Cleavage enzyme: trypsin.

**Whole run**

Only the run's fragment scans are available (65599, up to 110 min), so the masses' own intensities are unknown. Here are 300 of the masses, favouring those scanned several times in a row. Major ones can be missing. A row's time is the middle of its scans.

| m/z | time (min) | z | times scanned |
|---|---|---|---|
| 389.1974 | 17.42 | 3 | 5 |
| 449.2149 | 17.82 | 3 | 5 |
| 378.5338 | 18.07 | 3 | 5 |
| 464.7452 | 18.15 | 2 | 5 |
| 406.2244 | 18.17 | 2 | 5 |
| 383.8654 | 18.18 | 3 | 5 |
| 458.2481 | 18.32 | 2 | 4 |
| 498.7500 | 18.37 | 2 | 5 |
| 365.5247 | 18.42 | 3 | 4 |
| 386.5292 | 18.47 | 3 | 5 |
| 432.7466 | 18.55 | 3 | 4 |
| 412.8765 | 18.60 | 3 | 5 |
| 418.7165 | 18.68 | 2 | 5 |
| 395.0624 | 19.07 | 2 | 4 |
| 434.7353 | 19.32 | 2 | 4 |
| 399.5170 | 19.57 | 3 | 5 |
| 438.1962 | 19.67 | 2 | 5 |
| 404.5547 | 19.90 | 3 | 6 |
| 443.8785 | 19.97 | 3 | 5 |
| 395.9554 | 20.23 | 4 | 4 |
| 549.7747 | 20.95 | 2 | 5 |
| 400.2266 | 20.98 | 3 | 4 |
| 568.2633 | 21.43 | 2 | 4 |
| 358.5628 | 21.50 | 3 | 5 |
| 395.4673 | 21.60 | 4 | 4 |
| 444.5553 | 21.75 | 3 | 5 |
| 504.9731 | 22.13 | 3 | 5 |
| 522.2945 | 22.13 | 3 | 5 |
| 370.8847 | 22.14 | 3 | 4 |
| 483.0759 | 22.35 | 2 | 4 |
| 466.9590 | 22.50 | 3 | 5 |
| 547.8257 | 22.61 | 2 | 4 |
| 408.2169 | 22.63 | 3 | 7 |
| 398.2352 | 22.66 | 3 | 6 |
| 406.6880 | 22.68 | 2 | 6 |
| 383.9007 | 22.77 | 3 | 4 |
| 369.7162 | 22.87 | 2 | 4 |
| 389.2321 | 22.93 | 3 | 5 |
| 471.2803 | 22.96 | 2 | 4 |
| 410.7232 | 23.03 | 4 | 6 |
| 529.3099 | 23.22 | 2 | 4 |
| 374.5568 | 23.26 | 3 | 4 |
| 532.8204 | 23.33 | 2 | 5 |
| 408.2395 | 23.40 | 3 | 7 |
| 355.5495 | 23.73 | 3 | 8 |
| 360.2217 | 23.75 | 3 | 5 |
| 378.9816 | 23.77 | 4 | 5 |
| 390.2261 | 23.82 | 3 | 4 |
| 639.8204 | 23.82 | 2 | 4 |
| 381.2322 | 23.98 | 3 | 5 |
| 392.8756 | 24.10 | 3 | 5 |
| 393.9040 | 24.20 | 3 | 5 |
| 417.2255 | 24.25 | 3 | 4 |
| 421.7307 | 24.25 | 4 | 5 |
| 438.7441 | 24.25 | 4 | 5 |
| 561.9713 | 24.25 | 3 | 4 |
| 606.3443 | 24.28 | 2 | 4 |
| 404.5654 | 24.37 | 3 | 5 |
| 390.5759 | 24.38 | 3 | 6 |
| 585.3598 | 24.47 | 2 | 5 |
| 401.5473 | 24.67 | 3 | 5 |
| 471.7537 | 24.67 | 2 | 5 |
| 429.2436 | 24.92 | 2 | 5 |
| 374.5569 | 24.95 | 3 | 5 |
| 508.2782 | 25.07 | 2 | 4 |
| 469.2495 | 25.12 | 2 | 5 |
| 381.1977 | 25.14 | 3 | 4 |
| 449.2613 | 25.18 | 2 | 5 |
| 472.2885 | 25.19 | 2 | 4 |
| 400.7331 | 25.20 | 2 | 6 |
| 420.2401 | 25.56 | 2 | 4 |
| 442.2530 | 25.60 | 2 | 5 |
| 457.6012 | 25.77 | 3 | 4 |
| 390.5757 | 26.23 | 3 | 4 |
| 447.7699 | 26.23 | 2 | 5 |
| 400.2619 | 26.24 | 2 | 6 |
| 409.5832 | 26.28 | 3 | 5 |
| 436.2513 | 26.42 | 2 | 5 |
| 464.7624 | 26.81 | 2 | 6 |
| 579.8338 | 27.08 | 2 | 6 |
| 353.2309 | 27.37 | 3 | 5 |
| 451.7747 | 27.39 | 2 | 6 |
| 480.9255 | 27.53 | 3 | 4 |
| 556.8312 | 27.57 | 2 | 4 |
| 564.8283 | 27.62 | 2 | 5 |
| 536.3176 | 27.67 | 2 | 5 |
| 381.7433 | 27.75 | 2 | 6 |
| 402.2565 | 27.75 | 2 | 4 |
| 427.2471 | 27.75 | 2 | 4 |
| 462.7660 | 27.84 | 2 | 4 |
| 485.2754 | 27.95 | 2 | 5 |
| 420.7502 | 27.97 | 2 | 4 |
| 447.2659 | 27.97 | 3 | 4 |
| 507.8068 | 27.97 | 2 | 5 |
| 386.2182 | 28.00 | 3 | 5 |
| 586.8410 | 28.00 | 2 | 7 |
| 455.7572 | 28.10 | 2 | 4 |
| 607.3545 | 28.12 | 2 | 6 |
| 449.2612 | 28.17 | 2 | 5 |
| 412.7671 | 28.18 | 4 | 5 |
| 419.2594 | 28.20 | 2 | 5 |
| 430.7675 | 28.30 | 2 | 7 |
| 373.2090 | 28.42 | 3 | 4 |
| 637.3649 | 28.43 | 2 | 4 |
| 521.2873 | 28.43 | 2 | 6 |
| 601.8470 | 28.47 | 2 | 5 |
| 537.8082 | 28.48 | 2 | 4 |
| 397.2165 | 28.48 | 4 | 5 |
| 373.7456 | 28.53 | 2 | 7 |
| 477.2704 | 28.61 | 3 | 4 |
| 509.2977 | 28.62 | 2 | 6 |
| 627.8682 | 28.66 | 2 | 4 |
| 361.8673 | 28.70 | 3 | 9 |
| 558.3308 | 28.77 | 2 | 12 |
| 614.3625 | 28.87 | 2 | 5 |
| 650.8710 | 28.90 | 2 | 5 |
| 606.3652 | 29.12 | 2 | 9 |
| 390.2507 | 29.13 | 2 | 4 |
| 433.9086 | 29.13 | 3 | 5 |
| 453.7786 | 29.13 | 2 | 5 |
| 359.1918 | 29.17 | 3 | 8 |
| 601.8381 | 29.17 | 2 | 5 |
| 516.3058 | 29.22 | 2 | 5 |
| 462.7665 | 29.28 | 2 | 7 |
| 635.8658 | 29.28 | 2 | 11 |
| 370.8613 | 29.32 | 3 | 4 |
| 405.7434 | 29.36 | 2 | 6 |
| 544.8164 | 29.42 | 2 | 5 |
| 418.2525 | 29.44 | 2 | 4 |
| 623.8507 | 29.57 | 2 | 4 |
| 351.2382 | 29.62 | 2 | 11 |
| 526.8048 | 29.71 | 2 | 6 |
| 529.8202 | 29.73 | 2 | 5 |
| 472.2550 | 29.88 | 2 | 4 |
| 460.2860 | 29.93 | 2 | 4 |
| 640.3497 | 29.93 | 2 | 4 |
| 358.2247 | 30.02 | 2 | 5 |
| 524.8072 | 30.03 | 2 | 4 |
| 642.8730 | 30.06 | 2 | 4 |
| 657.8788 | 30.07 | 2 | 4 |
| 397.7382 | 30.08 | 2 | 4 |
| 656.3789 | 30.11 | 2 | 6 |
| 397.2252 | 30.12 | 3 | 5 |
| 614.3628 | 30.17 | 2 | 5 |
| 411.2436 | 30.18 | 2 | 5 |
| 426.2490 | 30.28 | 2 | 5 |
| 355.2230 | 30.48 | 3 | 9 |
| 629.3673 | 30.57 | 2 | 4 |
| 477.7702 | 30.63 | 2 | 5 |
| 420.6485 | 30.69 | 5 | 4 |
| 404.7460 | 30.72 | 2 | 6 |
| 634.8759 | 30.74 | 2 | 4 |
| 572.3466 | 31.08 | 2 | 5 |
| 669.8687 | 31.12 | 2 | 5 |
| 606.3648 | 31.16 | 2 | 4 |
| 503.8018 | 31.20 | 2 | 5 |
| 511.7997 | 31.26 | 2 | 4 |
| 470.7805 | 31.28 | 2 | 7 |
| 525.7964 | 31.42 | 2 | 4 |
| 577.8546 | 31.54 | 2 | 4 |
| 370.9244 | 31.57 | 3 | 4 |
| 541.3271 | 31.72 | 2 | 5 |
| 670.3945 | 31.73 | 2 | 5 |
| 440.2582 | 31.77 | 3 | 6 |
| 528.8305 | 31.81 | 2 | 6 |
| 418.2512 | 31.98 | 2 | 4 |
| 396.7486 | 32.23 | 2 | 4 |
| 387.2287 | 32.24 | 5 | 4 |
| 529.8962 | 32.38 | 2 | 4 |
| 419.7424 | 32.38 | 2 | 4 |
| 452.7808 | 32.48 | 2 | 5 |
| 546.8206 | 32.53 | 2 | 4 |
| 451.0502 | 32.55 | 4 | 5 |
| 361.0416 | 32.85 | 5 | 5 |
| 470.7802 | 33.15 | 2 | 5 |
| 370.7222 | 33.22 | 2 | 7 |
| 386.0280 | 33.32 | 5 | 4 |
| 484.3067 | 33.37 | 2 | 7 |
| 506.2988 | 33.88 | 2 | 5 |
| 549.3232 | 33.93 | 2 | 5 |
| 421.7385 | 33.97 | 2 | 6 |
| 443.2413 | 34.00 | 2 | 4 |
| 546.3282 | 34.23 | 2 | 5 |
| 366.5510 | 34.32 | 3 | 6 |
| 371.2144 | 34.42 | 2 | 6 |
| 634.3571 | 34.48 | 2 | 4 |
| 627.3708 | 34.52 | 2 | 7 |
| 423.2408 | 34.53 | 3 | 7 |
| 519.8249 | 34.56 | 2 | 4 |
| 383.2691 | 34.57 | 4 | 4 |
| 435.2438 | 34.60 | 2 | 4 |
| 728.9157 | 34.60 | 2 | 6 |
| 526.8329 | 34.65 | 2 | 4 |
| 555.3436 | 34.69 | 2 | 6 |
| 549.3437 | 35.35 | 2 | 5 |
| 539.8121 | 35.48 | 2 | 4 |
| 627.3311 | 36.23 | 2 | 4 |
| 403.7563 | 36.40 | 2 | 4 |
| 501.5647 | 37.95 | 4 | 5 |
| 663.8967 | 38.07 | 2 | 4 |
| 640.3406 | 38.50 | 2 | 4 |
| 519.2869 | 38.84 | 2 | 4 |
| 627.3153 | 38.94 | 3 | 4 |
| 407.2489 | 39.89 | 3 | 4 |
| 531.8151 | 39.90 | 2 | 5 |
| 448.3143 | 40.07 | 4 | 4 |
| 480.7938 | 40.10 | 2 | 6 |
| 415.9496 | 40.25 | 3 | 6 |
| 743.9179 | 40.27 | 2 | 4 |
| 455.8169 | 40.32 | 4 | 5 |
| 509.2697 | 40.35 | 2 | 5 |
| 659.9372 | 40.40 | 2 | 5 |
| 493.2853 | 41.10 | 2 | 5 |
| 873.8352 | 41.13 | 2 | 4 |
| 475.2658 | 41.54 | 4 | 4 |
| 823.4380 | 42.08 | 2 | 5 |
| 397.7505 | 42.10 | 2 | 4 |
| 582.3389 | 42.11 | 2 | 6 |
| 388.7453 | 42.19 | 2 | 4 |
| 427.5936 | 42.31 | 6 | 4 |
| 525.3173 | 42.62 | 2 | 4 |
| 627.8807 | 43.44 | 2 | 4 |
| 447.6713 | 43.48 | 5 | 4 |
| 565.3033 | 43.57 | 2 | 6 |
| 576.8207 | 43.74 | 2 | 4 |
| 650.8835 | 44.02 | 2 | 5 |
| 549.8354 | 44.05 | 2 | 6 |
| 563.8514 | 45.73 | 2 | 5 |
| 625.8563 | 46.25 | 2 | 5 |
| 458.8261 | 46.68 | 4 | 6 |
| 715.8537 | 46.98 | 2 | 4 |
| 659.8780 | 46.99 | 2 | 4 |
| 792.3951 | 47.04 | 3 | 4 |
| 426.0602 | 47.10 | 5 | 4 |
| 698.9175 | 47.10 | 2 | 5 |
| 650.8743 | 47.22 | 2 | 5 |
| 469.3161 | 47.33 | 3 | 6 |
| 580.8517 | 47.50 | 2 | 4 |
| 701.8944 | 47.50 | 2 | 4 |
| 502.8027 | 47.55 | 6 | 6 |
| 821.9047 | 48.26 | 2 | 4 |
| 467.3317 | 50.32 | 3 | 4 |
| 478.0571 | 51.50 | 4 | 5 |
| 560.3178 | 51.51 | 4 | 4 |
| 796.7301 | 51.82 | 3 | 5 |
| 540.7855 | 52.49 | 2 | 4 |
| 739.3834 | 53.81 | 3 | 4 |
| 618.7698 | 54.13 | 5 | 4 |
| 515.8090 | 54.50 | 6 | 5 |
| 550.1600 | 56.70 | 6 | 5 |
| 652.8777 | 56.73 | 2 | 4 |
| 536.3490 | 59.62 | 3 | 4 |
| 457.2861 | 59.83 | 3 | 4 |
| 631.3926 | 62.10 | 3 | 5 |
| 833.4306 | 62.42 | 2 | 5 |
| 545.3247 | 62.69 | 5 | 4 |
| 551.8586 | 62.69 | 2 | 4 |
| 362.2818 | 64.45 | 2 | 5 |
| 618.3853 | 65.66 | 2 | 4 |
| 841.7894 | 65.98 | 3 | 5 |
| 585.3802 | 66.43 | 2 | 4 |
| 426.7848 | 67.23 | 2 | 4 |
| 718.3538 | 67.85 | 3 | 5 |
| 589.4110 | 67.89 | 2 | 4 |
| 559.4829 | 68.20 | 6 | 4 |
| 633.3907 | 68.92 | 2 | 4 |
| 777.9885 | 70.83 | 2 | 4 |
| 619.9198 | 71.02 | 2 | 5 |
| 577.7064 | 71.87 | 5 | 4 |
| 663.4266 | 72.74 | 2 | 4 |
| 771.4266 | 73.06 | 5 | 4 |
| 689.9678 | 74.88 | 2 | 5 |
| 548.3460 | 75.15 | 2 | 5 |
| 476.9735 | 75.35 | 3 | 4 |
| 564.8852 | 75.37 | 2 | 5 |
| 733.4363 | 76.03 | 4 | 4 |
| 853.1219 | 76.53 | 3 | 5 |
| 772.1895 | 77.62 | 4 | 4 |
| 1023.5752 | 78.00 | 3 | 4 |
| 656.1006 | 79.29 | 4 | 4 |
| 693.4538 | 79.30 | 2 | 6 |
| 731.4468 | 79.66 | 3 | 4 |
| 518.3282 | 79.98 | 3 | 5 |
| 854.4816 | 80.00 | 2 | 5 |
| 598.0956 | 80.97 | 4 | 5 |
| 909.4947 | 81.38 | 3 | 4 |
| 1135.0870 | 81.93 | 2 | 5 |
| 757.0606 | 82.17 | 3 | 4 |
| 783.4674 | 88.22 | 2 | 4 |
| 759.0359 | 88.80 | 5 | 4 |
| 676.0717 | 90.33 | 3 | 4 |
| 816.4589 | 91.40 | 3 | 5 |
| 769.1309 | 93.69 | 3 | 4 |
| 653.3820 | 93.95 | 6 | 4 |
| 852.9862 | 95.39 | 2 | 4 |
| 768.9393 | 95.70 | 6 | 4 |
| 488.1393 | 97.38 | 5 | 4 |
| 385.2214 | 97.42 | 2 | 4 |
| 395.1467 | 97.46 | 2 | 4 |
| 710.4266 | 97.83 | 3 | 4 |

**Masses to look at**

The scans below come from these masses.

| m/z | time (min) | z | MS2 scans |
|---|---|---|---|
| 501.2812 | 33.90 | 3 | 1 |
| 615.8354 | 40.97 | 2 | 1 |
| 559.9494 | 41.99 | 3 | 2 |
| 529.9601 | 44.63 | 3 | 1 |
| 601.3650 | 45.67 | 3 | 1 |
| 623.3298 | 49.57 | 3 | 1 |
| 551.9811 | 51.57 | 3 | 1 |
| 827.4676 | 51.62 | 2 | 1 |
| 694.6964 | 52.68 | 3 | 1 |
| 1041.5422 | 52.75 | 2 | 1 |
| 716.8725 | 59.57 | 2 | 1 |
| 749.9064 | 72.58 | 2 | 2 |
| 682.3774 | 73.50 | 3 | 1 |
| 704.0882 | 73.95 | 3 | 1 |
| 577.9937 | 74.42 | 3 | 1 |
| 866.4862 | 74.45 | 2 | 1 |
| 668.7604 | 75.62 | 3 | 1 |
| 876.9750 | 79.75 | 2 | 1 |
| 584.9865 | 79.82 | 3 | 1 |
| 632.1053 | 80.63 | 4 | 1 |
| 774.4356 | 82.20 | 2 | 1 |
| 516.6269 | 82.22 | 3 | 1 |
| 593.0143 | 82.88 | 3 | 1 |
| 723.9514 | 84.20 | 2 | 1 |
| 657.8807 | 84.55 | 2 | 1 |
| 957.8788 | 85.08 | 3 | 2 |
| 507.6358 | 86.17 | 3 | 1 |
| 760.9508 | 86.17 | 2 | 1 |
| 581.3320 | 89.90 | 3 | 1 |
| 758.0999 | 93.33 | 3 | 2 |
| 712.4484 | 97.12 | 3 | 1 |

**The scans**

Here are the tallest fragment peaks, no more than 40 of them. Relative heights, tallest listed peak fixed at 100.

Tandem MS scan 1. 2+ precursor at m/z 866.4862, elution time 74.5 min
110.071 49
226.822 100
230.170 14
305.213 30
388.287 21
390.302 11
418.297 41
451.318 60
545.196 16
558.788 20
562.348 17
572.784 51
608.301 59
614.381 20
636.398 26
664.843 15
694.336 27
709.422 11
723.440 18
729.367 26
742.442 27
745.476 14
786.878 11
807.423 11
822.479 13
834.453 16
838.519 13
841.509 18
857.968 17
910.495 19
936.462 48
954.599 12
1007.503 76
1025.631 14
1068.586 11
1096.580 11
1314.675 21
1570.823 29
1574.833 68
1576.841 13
Matched peaks: y1 +K(tmtpro) = 451.318, y3 +GQ = 636.398, y4 +W = 822.479, y9 = 1314.675, b1 +(tmtpro)-L = 418.297, b3 +GS = 562.348, b4 +F = 709.422, b6 +SN = 910.495, b7 +W = 1096.580, a1 = 390.302, precursor-NH3++ = 857.968, intact tag = 305.213
Top hit: (tmtpro)-LGSFSNWGQK(tmtpro)
Posterior probability: 0.99

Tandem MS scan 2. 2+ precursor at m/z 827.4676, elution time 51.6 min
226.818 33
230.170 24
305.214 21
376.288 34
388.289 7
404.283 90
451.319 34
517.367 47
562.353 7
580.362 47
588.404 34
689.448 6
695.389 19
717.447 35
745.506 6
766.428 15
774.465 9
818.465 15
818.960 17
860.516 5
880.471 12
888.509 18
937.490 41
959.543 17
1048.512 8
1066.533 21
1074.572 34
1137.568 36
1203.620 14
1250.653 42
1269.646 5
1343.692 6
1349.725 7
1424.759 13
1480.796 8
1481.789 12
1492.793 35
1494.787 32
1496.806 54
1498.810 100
Matched peaks: y1 +K(tmtpro) = 451.319, y2 +E = 580.362, y3 +D = 695.389, y4 +A = 766.428, y5 +N = 880.471, y6 +G = 937.490, y7 +E = 1066.533, y8 +A = 1137.568, y9 +L = 1250.653, b1 +(tmtpro)-V = 404.283, b2 +L = 517.367, b3 +A = 588.404, b4 +E = 717.447, b5 +G = 774.465, b6 +N = 888.509, b7 +A = 959.543, b8 +D = 1074.572, b9 +E = 1203.620, y2-H2O = 562.353, a1 = 376.288, a4 = 689.448, a6 = 860.516, precursor-H2O++ = 818.465, precursor-NH3++ = 818.960, intact tag = 305.214
Top hit: (tmtpro)-VLAEGNADEK(tmtpro)
Posterior probability: 0.99

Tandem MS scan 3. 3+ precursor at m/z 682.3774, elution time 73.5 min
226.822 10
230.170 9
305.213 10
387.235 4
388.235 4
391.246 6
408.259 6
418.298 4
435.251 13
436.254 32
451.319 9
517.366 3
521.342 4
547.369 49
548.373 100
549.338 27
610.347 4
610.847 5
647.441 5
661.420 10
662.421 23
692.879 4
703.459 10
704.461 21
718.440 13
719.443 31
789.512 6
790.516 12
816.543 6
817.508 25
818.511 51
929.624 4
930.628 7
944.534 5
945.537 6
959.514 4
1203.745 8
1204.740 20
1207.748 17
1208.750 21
Matched peaks: y8 = 959.514, b1 +(tmtpro)-I = 418.298, b2 +V = 517.366, intact tag = 305.213
Top hit: (tmtpro)-IVEQSPQLDELNSLR
Posterior probability: 0.45

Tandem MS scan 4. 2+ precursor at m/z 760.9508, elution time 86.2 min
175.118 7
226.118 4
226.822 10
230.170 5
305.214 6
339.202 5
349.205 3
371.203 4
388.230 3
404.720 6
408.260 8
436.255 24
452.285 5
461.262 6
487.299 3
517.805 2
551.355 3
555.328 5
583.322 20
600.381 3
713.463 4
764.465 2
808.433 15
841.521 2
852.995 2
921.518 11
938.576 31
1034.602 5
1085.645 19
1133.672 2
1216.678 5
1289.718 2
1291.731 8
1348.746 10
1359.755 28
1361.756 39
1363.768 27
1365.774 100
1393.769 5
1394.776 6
Matched peaks: y1 +R = 175.118, y3 +NV = 388.230, y4 +V = 487.299, y5 +L = 600.381, y6 +I = 713.463, y7 +Q = 841.521, y8 +P = 938.576, y9 +F = 1085.645, b1 +(tmtpro)-M = 436.255, b2 +F = 583.322, b4 +PQ = 808.433, b5 +I = 921.518, b6 +L = 1034.602, b7 +V = 1133.672, y3-NH3 = 371.203, a1 = 408.260, a2 = 555.328, int PQI = 339.202, int PQIL = 452.285, int PQILV = 551.355, intact tag = 305.214
Top hit: (tmtpro)-MFPQILVNVR
Posterior probability: 0.99

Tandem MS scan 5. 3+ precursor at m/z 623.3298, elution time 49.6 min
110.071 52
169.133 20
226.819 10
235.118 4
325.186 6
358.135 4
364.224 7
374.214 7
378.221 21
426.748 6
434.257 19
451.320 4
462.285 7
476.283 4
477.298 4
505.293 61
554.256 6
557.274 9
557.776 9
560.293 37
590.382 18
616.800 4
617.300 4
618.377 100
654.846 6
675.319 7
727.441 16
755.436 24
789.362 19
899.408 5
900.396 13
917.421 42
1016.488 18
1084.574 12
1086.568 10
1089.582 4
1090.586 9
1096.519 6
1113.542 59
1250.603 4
Matched peaks: y3 +AQR = 374.214, y4 +W = 560.293, y5 +D = 675.319, y6 +N = 789.362, y7 +Q = 917.421, y8 +V = 1016.488, y9 +P = 1113.542, y9++ = 557.274, y10 +H = 1250.603, b1 +(tmtpro)-E = 434.257, b2 +A = 505.293, b3 +L = 618.377, b4 +H = 755.436, b4++ = 378.221, b5++ +P = 426.748, b6++ +V = 476.283, b9++ +QND = 654.846, y7-H2O = 899.408, y7-NH3 = 900.396, y9-NH3 = 1096.519, y10-H2O++ = 616.800, a2 = 477.298, a3 = 590.382, a4 = 727.441, int HP = 235.118, int PVQ = 325.186, int QND = 358.135, int PVQND = 554.256, immonium H = 110.071, y9++ M+1 = 557.776, y10-H2O++ M+1 = 617.300
Top hit: (tmtpro)-EALHPVQNDWAQR
Posterior probability: 0.99

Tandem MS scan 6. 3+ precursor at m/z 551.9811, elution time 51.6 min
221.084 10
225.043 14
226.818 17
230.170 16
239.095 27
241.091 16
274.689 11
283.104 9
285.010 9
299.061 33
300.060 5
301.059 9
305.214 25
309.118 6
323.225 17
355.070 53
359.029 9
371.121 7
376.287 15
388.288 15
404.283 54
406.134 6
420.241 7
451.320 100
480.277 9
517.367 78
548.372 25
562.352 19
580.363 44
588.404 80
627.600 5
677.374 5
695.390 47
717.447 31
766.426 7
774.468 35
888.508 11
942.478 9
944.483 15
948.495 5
Same neutral mass as scan 2, in a different charge state and at about the same time. Recurring here: that scan's b3, b4, b5, b6, y1, y2, y3 and y4.
Matched peaks: y1 +K(tmtpro) = 451.320, y2 +E = 580.363, y3 +D = 695.390, y4 +A = 766.426, b1 +(tmtpro)-V = 404.283, b2 +L = 517.367, b3 +A = 588.404, b4 +E = 717.447, b5 +G = 774.468, b6 +N = 888.508, y2-H2O = 562.352, y3-H2O = 677.374, a1 = 376.287, intact tag = 305.214
Top hit: (tmtpro)-VLAEGNADEK(tmtpro)
Posterior probability: 0.99

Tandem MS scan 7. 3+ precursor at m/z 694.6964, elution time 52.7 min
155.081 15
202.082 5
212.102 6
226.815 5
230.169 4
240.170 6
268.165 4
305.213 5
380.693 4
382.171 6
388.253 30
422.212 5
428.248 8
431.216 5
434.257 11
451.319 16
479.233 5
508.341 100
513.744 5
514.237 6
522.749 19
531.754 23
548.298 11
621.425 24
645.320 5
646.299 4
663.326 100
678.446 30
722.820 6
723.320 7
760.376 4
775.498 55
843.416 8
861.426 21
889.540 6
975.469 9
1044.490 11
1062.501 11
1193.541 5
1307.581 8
Matched peaks: y1 +K(tmtpro) = 451.319, y2 +G = 508.341, y3 +I = 621.425, y4 +G = 678.446, y5 +P = 775.498, y5++ = 388.253, y6 +N = 889.540, b1 +(tmtpro)-E = 434.257, b2 +N = 548.298, b3 +D = 663.326, b4 +P = 760.376, b5 +T = 861.426, b6 +N = 975.469, b7 +S = 1062.501, b8 +M = 1193.541, b9 +N = 1307.581, b3-H2O = 645.320, b3-NH3 = 646.299, b5-H2O = 843.416, b7-H2O = 1044.490, int PG = 155.081, int NS = 202.082, int NP = 212.102, int PGI = 268.165, intact tag = 305.213
Top hit: (tmtpro)-ENDPTNSMNPGIGK(tmtpro)
Posterior probability: 0.99

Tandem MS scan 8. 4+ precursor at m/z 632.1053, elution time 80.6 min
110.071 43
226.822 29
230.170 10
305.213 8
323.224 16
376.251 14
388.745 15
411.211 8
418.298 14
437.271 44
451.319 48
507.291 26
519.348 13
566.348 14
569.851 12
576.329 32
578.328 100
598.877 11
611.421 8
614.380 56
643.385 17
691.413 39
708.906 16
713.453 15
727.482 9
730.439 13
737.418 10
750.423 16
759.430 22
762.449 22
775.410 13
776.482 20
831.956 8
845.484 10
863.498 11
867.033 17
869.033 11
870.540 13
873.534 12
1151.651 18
Matched peaks: y1 +K(tmtpro) = 451.319, y2 +Y = 614.380, y3 +V = 713.453, y7 = 1151.651, y7++ = 576.329, y10++ +NFH = 775.410, y11++ +L = 831.956, b1 +(tmtpro)-A = 376.251, b2 +M = 507.291, b3 +A = 578.328, b4 +I = 691.413, b5 +A = 762.449, b6 +T = 863.498, b6-H2O = 845.484, immonium H = 110.071, intact tag = 305.213
Top hit: (tmtpro)-AMAIATLNFHPGFHVYK(tmtpro)
Posterior probability: 0.99

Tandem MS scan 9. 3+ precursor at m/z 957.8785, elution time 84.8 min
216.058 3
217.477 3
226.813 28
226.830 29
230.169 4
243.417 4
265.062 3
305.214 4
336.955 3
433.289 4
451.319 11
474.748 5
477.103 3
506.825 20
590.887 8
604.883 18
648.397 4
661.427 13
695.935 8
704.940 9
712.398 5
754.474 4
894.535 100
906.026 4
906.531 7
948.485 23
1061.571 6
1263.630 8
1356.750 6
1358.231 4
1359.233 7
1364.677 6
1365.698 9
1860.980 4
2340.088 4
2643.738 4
Matched peaks: y10 = 948.485, y10++ = 474.748, y11 +L = 1061.571, y13 +SD = 1263.630, y14 +T = 1364.677, b3++ +(tmtpro)-K(tmtpro)AG = 433.289, b4++ +F = 506.825, b6++ +PV = 604.883, b7++ +L = 661.427, b8++ +S = 704.940, b9++ +V = 754.474, b12++ +TSD = 906.026, b8-H2O++ = 695.935, intact tag = 305.214, b12++ M+1 = 906.531
Top hit: (tmtpro)-K(tmtpro)AGFPVLSVTSDLPGSTGVAGFR
Posterior probability: 0.90

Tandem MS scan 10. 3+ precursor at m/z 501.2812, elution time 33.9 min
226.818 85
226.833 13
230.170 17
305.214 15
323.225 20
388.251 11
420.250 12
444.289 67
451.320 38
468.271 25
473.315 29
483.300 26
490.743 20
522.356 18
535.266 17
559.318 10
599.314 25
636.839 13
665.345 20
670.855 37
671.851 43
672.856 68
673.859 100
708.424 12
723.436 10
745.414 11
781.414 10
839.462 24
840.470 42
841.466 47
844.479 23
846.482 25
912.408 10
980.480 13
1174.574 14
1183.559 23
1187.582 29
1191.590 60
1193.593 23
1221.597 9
Matched peaks: y1 +K(tmtpro) = 451.320, y2 +A = 522.356, y4 +GE = 708.424, y5 +M = 839.462, b6 = 980.480, b6++ = 490.743, b2-NH3 = 559.318, intact tag = 305.214
Top hit: (tmtpro)-RDSMGEAK(tmtpro)
Posterior probability: 0.80

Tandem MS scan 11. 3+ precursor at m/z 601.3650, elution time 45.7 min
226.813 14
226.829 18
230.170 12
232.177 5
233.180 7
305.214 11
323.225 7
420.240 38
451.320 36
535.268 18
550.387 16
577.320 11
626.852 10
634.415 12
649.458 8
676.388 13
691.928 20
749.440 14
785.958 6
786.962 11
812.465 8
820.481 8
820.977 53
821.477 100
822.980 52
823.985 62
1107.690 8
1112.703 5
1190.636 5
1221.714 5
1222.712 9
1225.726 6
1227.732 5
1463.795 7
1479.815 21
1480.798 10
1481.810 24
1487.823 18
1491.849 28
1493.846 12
Matched peaks: y1 +K(tmtpro) = 451.320, y2 +V = 550.387, y3 +V = 649.458, y6++ +K(tmtpro)GE = 634.415, y7++ +D = 691.928, b1 +(tmtpro)-N(deam) = 420.240, b2 +D = 535.268, b5++ +K(tmtpro)GE = 577.320, b6++ +V = 626.852, b7++ +V = 676.388, intact tag = 305.214
Top hit: (tmtpro)-N(deam)DK(tmtpro)GEVVK(tmtpro)
Posterior probability: 0.99

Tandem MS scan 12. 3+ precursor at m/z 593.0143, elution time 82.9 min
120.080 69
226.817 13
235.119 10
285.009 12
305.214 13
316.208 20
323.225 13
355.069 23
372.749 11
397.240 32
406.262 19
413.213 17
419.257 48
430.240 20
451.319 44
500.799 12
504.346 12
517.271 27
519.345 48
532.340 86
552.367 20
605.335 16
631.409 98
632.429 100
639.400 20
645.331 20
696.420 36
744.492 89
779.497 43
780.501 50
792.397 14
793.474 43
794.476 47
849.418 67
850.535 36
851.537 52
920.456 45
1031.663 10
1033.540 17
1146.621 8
Matched peaks: y4 = 430.240, y5 +S = 517.271, y6 +Q = 645.331, y7 +F = 792.397, y8 +G = 849.418, y9 +A = 920.456, y10 +L = 1033.540, y11 +L = 1146.621, b1 +(tmtpro)-N = 419.257, b2 +I = 532.340, b3 +V = 631.409, b4 +L = 744.492, y4-NH3 = 413.213, a2 = 504.346, immonium F = 120.080, intact tag = 305.214
Top hit: (tmtpro)-NIVLLAGFQSPGTR
Posterior probability: 0.99
Likely co-fragmented peptide: (tmtpro)-TLIFAMPGSTK(tmtpro) (3+), giving y1 = 451.319, b2 = 519.345, y2 = 552.367, b3 = 632.429, y3 = 639.400, y4 = 696.420, b4 = 779.497, y5 = 793.474, b5 = 850.535

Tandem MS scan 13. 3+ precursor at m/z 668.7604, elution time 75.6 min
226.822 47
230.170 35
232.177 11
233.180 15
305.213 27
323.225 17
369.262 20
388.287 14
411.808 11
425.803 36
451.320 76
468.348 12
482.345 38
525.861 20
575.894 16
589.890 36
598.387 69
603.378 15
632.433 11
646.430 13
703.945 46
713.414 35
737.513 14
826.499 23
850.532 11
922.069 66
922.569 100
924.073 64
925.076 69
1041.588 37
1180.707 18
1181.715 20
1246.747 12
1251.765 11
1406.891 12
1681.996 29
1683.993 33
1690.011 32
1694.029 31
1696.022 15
Matched peaks: y1 +K(tmtpro) = 451.320, y2 +F = 598.387, y3 +D = 713.414, y4 +L = 826.499, y6 +SQ = 1041.588, b1 +(tmtpro)-K(tmtpro) = 737.513, b1++ = 369.262, b2++ +L = 425.803, b3++ +I = 482.345, b4++ +S = 525.861, b5++ +Q = 589.890, b6++ +L = 646.430, b7 +D = 1406.891, b7++ = 703.945, intact tag = 305.213
Top hit: (tmtpro)-K(tmtpro)LISQLDFK(tmtpro)
Posterior probability: 0.99

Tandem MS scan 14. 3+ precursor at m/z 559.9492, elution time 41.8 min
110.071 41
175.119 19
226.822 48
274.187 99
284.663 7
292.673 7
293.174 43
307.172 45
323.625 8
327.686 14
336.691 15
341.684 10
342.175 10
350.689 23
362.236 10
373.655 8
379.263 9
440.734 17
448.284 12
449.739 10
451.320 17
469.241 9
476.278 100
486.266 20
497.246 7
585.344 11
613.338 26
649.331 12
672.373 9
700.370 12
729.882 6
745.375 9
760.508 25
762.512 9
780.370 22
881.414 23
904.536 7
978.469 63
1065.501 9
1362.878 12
Matched peaks: y1 +R = 175.119, y2 +V = 274.187, y4 +PD = 486.266, y5 +Y = 649.331, y6 +M = 780.370, y7 +T = 881.414, y8 +P = 978.469, y9 +S = 1065.501, b1 +(tmtpro)-G = 362.236, b2 +N = 476.278, b3 +H = 613.338, b3++ = 307.172, b4 +S = 700.370, b4++ = 350.689, b6++ +PT = 449.739, y4-NH3 = 469.241, b4-H2O++ = 341.684, b4-NH3++ = 342.175, b6-H2O++ = 440.734, a2 = 448.284, a3 = 585.344, a4 = 672.373, immonium H = 110.071
Top hit: (tmtpro)-GNHSPTMYPDVR
Posterior probability: 0.99

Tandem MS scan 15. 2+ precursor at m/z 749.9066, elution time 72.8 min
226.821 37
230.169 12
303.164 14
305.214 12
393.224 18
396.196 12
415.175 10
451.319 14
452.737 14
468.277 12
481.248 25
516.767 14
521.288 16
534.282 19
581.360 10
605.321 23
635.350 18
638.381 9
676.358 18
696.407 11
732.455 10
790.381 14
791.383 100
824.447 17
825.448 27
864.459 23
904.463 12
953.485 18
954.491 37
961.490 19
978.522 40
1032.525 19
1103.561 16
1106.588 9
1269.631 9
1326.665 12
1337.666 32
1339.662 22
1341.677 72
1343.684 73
Matched peaks: y3 +AFR = 393.224, y5 +LE = 635.350, y8 +ITE = 978.522, b2 +(tmtpro)-TD = 521.288, b5 +ITE = 864.459, b7 +LE = 1106.588, y8-NH3 = 961.490, y8-NH3++ = 481.248, intact tag = 305.214
Top hit: (tmtpro)-TDITELEAFR
Posterior probability: 0.90
Likely co-fragmented peptide: (tmtpro)-NDAADLGAAGGM(ox)GGMGGMGGMM (3+), giving b2 = 534.282, b3 = 605.321, b4 = 676.358, b5 = 791.383, b6 = 904.463, b8 = 1032.525, b9 = 1103.561

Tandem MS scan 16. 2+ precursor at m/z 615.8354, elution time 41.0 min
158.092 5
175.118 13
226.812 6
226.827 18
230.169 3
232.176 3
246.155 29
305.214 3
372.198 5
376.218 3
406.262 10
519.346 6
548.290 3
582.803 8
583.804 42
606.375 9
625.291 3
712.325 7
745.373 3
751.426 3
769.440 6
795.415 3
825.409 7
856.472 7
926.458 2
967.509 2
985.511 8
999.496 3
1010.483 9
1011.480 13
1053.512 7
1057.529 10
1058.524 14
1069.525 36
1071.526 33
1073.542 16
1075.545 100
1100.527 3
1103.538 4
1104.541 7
Matched peaks: y1 +R = 175.118, y2 +A = 246.155, y5 +YSE = 625.291, y6 +S = 712.325, y7 +I = 825.409, b1 +(tmtpro)-T = 406.262, b2 +I = 519.346, b3 +S = 606.375, b4 +Y = 769.440, b5 +S = 856.472, b6 +E = 985.511, y1-NH3 = 158.092, b4-H2O = 751.426, b6-H2O = 967.509, intact tag = 305.214
Top hit: (tmtpro)-TISYSEAR
Posterior probability: 0.99

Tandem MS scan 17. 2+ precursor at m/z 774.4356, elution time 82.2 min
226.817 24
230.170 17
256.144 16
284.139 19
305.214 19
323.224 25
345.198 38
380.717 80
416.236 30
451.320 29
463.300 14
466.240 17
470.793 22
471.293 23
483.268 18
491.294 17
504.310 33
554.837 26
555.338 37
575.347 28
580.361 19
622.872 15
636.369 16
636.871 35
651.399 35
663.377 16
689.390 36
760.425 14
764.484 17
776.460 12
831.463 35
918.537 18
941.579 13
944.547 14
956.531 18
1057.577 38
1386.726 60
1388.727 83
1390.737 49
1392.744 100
Matched peaks: y5 = 483.268, y10 = 956.531, y11 +T = 1057.577, b1 +(tmtpro)-W = 491.294, b3 +TA = 663.377, b4 +L = 776.460, b6 +AA = 918.537, y5-NH3 = 466.240, a1 = 463.300, intact tag = 305.214
Top hit: (tmtpro)-WTALAAFPGGPR
Posterior probability: 0.90

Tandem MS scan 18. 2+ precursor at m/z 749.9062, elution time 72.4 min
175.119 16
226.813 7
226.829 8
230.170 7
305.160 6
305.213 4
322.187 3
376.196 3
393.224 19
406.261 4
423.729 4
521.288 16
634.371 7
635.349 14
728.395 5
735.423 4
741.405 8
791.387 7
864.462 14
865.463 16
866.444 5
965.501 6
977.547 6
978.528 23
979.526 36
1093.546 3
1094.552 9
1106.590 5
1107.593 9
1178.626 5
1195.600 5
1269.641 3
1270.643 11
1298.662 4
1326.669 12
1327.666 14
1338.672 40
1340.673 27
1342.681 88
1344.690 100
The same precursor as scan 15 and at about the same time. The peaks in common include scan 15's b2, b5, b7, y3, y5 and y8.
Matched peaks: y1 +R = 175.119, y2 +F = 322.187, y3 +A = 393.224, y5 +LE = 635.349, y8 +ITE = 978.528, y9 +D = 1093.546, b1 +(tmtpro)-T = 406.261, b2 +D = 521.288, b3 +I = 634.371, b4 +T = 735.423, b5 +E = 864.462, b6 +L = 977.547, b7 +E = 1106.590, y2-NH3 = 305.160, y3-NH3 = 376.196, intact tag = 305.213, b5 M+1 = 865.463
Top hit: (tmtpro)-TDITELEAFR
Posterior probability: 0.99

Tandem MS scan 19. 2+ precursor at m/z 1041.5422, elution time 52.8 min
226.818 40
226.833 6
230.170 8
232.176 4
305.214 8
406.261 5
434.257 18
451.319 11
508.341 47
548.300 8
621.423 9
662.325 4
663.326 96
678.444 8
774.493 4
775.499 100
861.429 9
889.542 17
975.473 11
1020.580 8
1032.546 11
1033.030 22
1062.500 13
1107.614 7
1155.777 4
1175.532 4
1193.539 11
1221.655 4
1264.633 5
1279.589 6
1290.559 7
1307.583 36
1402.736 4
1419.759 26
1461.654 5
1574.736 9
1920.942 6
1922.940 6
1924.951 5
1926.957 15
Same neutral mass as scan 7, in a different charge state and at about the same time. Recurring here: scan 7's b8, b9, y1, y2, y3, y4, y5 and y6.
Matched peaks: y1 +K(tmtpro) = 451.319, y2 +G = 508.341, y3 +I = 621.423, y4 +G = 678.444, y5 +P = 775.499, y6 +N = 889.542, y7 +M = 1020.580, y8 +S = 1107.614, y9 +N = 1221.655, y11 +PT = 1419.759, b1 +(tmtpro)-E = 434.257, b2 +N = 548.300, b3 +D = 663.326, b5 +PT = 861.429, b6 +N = 975.473, b7 +S = 1062.500, b8 +M = 1193.539, b9 +N = 1307.583, b11 +PG = 1461.654, b12 +I = 1574.736, y11-NH3 = 1402.736, b8-H2O = 1175.532, b9-NH3 = 1290.559, a1 = 406.261, a9 = 1279.589, precursor-NH3++ = 1033.030, intact tag = 305.214
Top hit: (tmtpro)-ENDPTNSMNPGIGK(tmtpro)
Posterior probability: 0.99

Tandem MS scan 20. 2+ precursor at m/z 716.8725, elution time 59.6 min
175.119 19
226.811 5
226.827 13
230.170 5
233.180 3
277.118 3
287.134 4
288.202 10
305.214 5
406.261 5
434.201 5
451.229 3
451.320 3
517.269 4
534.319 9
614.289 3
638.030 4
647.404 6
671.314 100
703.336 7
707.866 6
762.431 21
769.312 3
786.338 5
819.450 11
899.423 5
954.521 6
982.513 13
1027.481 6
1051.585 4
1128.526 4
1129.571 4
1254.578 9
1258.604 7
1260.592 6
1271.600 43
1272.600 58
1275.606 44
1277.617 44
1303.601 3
Matched peaks: y1 +R = 175.119, y3 +FE = 451.229, y4 +Y = 614.289, y5 +G = 671.314, y6 +N(deam) = 786.338, y7 +I = 899.423, y8 +Q = 1027.481, b1 +(tmtpro)-T = 406.261, b2 +Q = 534.319, b3 +I = 647.404, b4 +N(deam) = 762.431, b5 +G = 819.450, b6 +Y = 982.513, b7 +F = 1129.571, y2-NH3 = 287.134, y3-NH3 = 434.201, y6-NH3 = 769.312, a6 = 954.521, precursor-H2O++ = 707.866, int FE = 277.118, intact tag = 305.214
Top hit: (tmtpro)-TQIN(deam)GYFER
Posterior probability: 0.99

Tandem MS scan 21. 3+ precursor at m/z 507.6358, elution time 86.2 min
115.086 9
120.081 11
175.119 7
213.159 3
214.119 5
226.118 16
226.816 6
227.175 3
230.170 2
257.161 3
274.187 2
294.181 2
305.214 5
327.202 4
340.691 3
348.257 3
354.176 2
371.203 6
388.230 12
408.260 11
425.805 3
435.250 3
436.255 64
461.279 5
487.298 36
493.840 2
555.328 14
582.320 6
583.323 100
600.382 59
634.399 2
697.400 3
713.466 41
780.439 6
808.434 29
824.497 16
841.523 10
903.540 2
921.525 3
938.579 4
The same neutral mass as scan 4, at another charge and at about the same time. Shared peaks include that scan's b5, y1, y3, y4, y5, y6, y7 and y8.
Matched peaks: y1 +R = 175.119, y2 +V = 274.187, y3 +N = 388.230, y4 +V = 487.298, y5 +L = 600.382, y6 +I = 713.466, y7 +Q = 841.523, y8 +P = 938.579, b1 +(tmtpro)-M = 436.255, b2 +F = 583.323, b4 +PQ = 808.434, b5 +I = 921.525, y2-NH3 = 257.161, y3-NH3 = 371.203, y7-NH3 = 824.497, y8-NH3++ = 461.279, a1 = 408.260, a2 = 555.328, a4 = 780.439, int LV = 213.159, int VN = 214.119, int PQ = 226.118, int IL = 227.175, int LVN = 327.202, immonium F = 120.081, intact tag = 305.214
Top hit: (tmtpro)-MFPQILVNVR
Posterior probability: 0.99

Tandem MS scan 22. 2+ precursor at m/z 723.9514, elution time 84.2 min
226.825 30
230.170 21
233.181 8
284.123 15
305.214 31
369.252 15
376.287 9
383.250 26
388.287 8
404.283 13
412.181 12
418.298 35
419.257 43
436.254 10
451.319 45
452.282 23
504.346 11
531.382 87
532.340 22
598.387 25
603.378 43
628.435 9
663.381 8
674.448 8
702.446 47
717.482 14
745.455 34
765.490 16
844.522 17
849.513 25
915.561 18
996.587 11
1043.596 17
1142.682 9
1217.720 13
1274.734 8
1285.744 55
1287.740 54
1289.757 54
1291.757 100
Matched peaks: y1 +K(tmtpro) = 451.319, y2 +F = 598.387, y3 +F = 745.455, y4 +V = 844.522, y5 +A = 915.561, b1 +(tmtpro)-N = 419.257, b2 +I = 532.340, b3 +A = 603.378, b4 +V = 702.446, b5 +F = 849.513, b6 +F = 996.587, a2 = 504.346, a4 = 674.448, intact tag = 305.214
Top hit: (tmtpro)-NIAVFFK(tmtpro)
Posterior probability: 0.99

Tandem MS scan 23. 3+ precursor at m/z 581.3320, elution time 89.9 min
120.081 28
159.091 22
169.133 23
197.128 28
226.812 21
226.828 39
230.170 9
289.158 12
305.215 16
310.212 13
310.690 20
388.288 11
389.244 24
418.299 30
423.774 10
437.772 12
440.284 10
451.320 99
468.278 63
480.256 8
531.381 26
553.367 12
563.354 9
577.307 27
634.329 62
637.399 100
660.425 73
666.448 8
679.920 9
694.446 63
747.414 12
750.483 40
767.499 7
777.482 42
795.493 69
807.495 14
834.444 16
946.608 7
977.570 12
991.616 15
Matched peaks: y4 = 480.256, y5 +P = 577.307, y5++ = 289.158, y6 +G = 634.329, y7 +L = 747.414, y8 +S = 834.444, b1 +(tmtpro)-L = 418.299, b2 +L = 531.381, b3 +E = 660.425, b4 +F = 807.495, b6-H2O = 977.570, immonium F = 120.081, intact tag = 305.215
Top hit: (tmtpro)-LLEFTSLGPFTGR
Posterior probability: 0.99

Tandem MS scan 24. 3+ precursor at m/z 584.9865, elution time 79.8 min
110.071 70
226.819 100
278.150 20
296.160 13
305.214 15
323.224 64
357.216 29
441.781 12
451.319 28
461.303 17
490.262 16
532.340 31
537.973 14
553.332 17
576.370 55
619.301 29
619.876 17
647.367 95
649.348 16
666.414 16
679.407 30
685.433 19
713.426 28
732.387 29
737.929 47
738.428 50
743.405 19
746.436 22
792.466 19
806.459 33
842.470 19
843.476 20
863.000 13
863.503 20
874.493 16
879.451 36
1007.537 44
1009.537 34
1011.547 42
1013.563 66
Matched peaks: y4 = 490.262, y5 +E = 619.301, y6 +L = 732.387, y7 +F = 879.451, b2 +(tmtpro)-GV = 461.303, b3 +A = 532.340, b4 +D = 647.367, b5 +V = 746.436, b6 +Q = 874.493, intact tag = 305.214
Top hit: (tmtpro)-GVADVQFLEEVSR
Posterior probability: 0.99

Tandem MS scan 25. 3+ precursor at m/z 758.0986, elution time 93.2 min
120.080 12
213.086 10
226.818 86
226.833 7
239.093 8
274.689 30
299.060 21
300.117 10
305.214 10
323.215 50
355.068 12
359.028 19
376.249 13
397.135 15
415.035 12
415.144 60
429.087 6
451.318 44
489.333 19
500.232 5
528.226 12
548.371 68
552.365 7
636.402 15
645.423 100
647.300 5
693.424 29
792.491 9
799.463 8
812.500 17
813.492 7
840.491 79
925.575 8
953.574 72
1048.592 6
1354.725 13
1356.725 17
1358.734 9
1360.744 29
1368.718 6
Matched peaks: y1 +K(tmtpro) = 451.318, y2 +P = 548.371, y2++ = 274.689, y3 +P = 645.423, y3++ = 323.215, y4 +F = 792.491, b1 +(tmtpro)-A = 376.249, b2 +I = 489.333, b3 +F = 636.402, b4 +G = 693.424, b5 +F = 840.491, b6 +I = 953.574, a5 = 812.500, a6 = 925.575, int PD = 213.086, int PDS = 300.117, int PDSD = 415.144, int PDSDL = 528.226, immonium F = 120.080, intact tag = 305.214
Top hit: (tmtpro)-AIFGFIPDSDLFPPK(tmtpro)
Posterior probability: 0.99

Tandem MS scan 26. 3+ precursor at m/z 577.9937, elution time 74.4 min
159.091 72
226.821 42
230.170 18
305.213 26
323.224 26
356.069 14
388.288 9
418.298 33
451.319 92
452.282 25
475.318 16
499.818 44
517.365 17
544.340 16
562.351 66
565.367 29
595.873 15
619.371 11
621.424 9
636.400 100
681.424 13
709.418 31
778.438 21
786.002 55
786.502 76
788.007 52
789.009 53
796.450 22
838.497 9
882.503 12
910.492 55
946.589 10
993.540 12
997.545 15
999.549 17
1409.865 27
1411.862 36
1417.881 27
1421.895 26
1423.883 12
Same neutral mass as scan 1, in a different charge state and at about the same time. Shared peaks include scan 1's b1, b3, b4, b6, y1 and y3.
Matched peaks: y1 +K(tmtpro) = 451.319, y3 +GQ = 636.400, b1 +(tmtpro)-L = 418.298, b2 +G = 475.318, b3 +S = 562.351, b4 +F = 709.418, b5 +S = 796.450, b6 +N = 910.492, y3-NH3 = 619.371, b3-H2O = 544.340, b5-H2O = 778.438, a4 = 681.424, a6 = 882.503, immonium W = 159.091, intact tag = 305.213
Top hit: (tmtpro)-LGSFSNWGQK(tmtpro)
Posterior probability: 0.99

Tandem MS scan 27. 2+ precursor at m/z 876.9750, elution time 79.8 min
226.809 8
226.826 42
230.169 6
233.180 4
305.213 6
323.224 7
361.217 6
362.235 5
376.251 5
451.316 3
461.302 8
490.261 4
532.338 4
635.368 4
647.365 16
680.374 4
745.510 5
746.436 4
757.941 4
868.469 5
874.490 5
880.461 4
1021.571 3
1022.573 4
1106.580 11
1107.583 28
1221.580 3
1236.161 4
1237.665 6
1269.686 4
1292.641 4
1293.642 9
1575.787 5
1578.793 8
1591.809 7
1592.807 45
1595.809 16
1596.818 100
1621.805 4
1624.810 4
The same neutral mass as scan 24, in a different charge state and at about the same time. The peaks in common include scan 24's b2, b3, b4, b5, b6 and y4.
Matched peaks: y3 +VSR = 361.217, y4 +E = 490.261, y9 = 1106.580, y11 +AD = 1292.641, b1 +(tmtpro)-G = 362.235, b2 +V = 461.302, b3 +A = 532.338, b4 +D = 647.365, b5 +V = 746.436, b6 +Q = 874.490, b7 +F = 1021.571, precursor-NH3++ = 868.469, intact tag = 305.213
Top hit: (tmtpro)-GVADVQFLEEVSR
Posterior probability: 0.99

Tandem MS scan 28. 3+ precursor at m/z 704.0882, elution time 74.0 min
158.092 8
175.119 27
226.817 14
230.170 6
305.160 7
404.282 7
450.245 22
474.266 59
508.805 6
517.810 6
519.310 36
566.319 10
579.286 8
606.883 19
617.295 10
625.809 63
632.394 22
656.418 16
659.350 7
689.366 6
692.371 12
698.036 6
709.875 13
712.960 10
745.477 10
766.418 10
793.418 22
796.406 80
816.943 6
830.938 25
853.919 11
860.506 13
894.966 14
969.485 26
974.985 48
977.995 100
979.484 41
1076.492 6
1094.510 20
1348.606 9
Matched peaks: y1 +R = 175.119, y4 +PTT = 474.266, b5++ = 606.883, b6++ +V = 656.418, b7++ +I = 712.960, y1-NH3 = 158.092
Top hit: (tmtpro)-K(tmtpro)ITFNVIPDPTTR
Posterior probability: 0.90
Likely co-fragmented peptide: (tmtpro)-VDLLDRDGETLEQFR (3+), giving y3 = 450.245, b2 = 519.310, y4 = 579.286, b3 = 632.394, y5 = 692.371, b4 = 745.477, y6 = 793.418, b5 = 860.506, y8 = 979.484, y9 = 1094.510

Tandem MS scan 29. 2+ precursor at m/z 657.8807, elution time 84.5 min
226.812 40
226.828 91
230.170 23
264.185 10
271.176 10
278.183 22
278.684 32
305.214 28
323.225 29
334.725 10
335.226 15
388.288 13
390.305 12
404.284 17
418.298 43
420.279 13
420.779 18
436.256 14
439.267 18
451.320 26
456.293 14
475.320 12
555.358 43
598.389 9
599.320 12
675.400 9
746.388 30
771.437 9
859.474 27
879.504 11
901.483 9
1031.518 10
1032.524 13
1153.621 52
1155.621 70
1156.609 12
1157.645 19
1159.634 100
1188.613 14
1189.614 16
Matched peaks: y4 = 456.293, y7 +YFL = 879.504, b1 +(tmtpro)-M = 436.256, b2 +Y = 599.320, b3 +F = 746.388, b4 +L = 859.474, y2-NH3 = 271.176, y4-NH3 = 439.267, intact tag = 305.214
Top hit: (tmtpro)-MYFLPAIR
Posterior probability: 0.90

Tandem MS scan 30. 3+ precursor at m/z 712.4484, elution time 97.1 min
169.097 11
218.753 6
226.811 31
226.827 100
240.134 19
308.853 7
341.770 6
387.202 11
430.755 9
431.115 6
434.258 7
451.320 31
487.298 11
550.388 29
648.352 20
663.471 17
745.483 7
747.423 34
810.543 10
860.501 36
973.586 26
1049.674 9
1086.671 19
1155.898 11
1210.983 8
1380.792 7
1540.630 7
Matched peaks: y1 +K(tmtpro) = 451.320, y2 +V = 550.388, y3 +L = 663.471, y4 +F = 810.543, y7 +PAA = 1049.674, b1 +(tmtpro)-E = 434.258, b3 +VD = 648.352, b4 +V = 747.423, b5 +I = 860.501, b6 +L = 973.586, b7 +L = 1086.671, int PA = 169.097, int PAA = 240.134, int PAAF = 387.202
Top hit: (tmtpro)-EVDVILLPAAFLVK(tmtpro)
Posterior probability: 0.99

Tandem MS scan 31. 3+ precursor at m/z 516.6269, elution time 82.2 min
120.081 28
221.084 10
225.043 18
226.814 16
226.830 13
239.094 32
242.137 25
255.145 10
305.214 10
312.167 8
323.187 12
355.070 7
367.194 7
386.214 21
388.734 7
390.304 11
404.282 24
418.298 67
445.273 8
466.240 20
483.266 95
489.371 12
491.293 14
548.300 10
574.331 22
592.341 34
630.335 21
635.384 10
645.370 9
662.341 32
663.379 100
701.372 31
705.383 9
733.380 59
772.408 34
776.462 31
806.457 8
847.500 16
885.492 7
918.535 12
Same neutral mass as scan 17, at another charge and at about the same time. Recurring here: scan 17's b1, b3, b4, b6 and y5.
Matched peaks: y4 = 386.214, y5 +P = 483.266, y5++ = 242.137, y6 +F = 630.335, y7 +A = 701.372, y8 +A = 772.408, y9 +L = 885.492, b1 +(tmtpro)-W = 491.293, b2 +T = 592.341, b3 +A = 663.379, b4 +L = 776.462, b5 +A = 847.500, b6 +A = 918.535, y2-NH3 = 255.145, y3-NH3 = 312.167, y5-NH3 = 466.240, b2-H2O = 574.331, b3-H2O = 645.370, a3 = 635.384, immonium F = 120.081, intact tag = 305.214
Top hit: (tmtpro)-WTALAAFPGGPR
Posterior probability: 0.99

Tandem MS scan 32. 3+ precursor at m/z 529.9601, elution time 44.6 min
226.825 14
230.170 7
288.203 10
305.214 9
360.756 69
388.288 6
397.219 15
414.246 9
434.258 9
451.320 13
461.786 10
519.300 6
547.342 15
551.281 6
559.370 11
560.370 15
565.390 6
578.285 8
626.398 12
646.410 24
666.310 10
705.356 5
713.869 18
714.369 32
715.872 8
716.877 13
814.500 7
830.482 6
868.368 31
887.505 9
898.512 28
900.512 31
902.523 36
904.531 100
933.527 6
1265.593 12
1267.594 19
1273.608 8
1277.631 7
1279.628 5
Matched peaks: y1 +K(tmtpro) = 451.320, y3++ +IR = 360.756, y5++ +SD = 461.786, y6++ +D = 519.300, b2 +(tmtpro)-MD = 551.281, b3 +D = 666.310, b5 +SD = 868.368, intact tag = 305.214
Top hit: (tmtpro)-MDDSDIRK(tmtpro)
Posterior probability: 0.65

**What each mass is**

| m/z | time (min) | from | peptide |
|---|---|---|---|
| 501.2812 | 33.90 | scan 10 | (tmtpro)-RDSMGEAK(tmtpro) (uncertain) |
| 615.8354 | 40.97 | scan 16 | (tmtpro)-TISYSEAR |
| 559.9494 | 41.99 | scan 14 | (tmtpro)-GNHSPTMYPDVR |
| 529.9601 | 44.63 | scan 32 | (tmtpro)-MDDSDIRK(tmtpro) (uncertain) |
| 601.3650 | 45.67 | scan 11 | (tmtpro)-N(deam)DK(tmtpro)GEVVK(tmtpro) |
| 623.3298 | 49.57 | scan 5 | (tmtpro)-EALHPVQNDWAQR |
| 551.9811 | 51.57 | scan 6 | (tmtpro)-VLAEGNADEK(tmtpro) |
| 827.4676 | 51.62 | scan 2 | (tmtpro)-VLAEGNADEK(tmtpro) |
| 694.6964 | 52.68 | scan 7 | (tmtpro)-ENDPTNSMNPGIGK(tmtpro) |
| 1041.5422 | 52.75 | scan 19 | (tmtpro)-ENDPTNSMNPGIGK(tmtpro) |
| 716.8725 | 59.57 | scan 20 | (tmtpro)-TQIN(deam)GYFER |
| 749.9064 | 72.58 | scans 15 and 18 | (tmtpro)-TDITELEAFR |
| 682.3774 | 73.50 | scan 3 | (tmtpro)-IVEQSPQLDELNSLR (only a guess) |
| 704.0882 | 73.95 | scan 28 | (tmtpro)-K(tmtpro)ITFNVIPDPTTR |
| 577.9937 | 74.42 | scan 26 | (tmtpro)-LGSFSNWGQK(tmtpro) |
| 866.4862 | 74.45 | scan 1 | (tmtpro)-LGSFSNWGQK(tmtpro) |
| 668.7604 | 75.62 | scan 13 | (tmtpro)-K(tmtpro)LISQLDFK(tmtpro) |
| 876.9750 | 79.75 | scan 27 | (tmtpro)-GVADVQFLEEVSR |
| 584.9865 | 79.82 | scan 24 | (tmtpro)-GVADVQFLEEVSR |
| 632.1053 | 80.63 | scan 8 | (tmtpro)-AMAIATLNFHPGFHVYK(tmtpro) |
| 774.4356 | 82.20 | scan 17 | (tmtpro)-WTALAAFPGGPR |
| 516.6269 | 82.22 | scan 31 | (tmtpro)-WTALAAFPGGPR |
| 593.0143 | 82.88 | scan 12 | (tmtpro)-NIVLLAGFQSPGTR |
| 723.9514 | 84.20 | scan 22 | (tmtpro)-NIAVFFK(tmtpro) |
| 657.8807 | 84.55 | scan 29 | (tmtpro)-MYFLPAIR |
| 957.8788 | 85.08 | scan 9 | (tmtpro)-K(tmtpro)AGFPVLSVTSDLPGSTGVAGFR |
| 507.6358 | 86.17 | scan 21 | (tmtpro)-MFPQILVNVR |
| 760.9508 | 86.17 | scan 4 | (tmtpro)-MFPQILVNVR |
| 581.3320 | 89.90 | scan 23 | (tmtpro)-LLEFTSLGPFTGR |
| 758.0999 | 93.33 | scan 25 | (tmtpro)-AIFGFIPDSDLFPPK(tmtpro) |
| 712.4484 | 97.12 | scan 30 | (tmtpro)-EVDVILLPAAFLVK(tmtpro) |